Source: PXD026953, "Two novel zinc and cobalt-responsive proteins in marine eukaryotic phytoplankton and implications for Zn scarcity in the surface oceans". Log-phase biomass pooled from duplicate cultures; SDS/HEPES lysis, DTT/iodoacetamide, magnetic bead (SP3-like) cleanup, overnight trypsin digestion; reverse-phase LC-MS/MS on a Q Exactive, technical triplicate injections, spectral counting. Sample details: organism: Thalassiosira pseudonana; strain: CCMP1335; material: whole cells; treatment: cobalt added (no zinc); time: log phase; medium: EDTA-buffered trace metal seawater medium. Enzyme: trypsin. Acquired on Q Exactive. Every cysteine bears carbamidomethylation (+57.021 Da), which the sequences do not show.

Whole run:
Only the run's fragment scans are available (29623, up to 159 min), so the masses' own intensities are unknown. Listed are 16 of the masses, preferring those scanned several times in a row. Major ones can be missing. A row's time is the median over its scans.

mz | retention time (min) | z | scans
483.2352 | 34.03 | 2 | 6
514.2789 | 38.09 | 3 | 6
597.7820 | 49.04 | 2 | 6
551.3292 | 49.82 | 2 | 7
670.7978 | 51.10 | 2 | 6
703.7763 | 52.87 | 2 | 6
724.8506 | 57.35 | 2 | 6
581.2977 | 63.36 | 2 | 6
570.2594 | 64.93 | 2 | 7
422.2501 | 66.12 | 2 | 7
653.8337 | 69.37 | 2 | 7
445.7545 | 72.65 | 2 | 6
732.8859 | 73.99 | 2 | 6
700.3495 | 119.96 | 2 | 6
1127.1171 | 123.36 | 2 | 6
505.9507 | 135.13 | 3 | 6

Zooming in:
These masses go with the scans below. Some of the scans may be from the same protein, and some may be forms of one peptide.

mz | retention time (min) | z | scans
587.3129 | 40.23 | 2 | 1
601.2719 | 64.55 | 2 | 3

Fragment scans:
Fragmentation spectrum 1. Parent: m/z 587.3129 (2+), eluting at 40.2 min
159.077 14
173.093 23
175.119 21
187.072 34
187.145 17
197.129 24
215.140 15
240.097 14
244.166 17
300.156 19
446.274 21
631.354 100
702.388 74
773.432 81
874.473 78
What each peak is: {"y6": 631.354, "y8": 773.432, "y9": 874.473, "y7": 702.388, "b2": 187.072, "int LT-18": 197.129, "int TA": 173.093, "y1": 175.119, "y4": 446.274, "b3": 300.156, "int LT-28": 187.145, "int LT": 215.140, "a2": 159.077}
Possible sequences:
1) GELTAANATVAR (confidence 99%)
Source protein: Nucleoprotein TPR/MLP1-2 domain-containing protein (THAPSDRAFT_25687, B8CF96, Thalassiosira pseudonana)

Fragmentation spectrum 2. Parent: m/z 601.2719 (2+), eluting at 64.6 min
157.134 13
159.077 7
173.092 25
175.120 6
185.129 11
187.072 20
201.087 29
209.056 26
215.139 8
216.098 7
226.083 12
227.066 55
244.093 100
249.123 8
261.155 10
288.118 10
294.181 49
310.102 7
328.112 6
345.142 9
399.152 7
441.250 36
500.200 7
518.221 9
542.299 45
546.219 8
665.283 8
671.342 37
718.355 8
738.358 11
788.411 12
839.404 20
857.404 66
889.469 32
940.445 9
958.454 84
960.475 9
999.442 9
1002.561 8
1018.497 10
What each peak is: {"b2": 244.093, "y8": 958.454, "y7": 857.404, "b2-17": 227.066, "y2": 294.181, "y4": 542.299, "y5": 671.342, "y3": 441.250, "int GE": 187.072, "y7-18": 839.404, "b2-18": 226.083, "int TGE": 288.118, "b3": 345.142, "y8-18": 940.445, "int TF": 249.123, "int TG": 159.077, "a2": 216.098, "b3-17": 328.112}
Possible sequences:
1) DQTGEETFFK (confidence 99%)
Source protein: Small ubiquitin-like modifier (SUMO, B7G0R2, Phaeodactylum tricornutum)

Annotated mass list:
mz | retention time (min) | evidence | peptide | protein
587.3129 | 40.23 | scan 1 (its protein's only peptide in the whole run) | GELTAANATVAR | Nucleoprotein TPR/MLP1-2 domain-containing protein (B8CF96) (rests on one peptide)
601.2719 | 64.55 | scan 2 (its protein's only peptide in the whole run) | DQTGEETFFK | SUMO (rests on one peptide)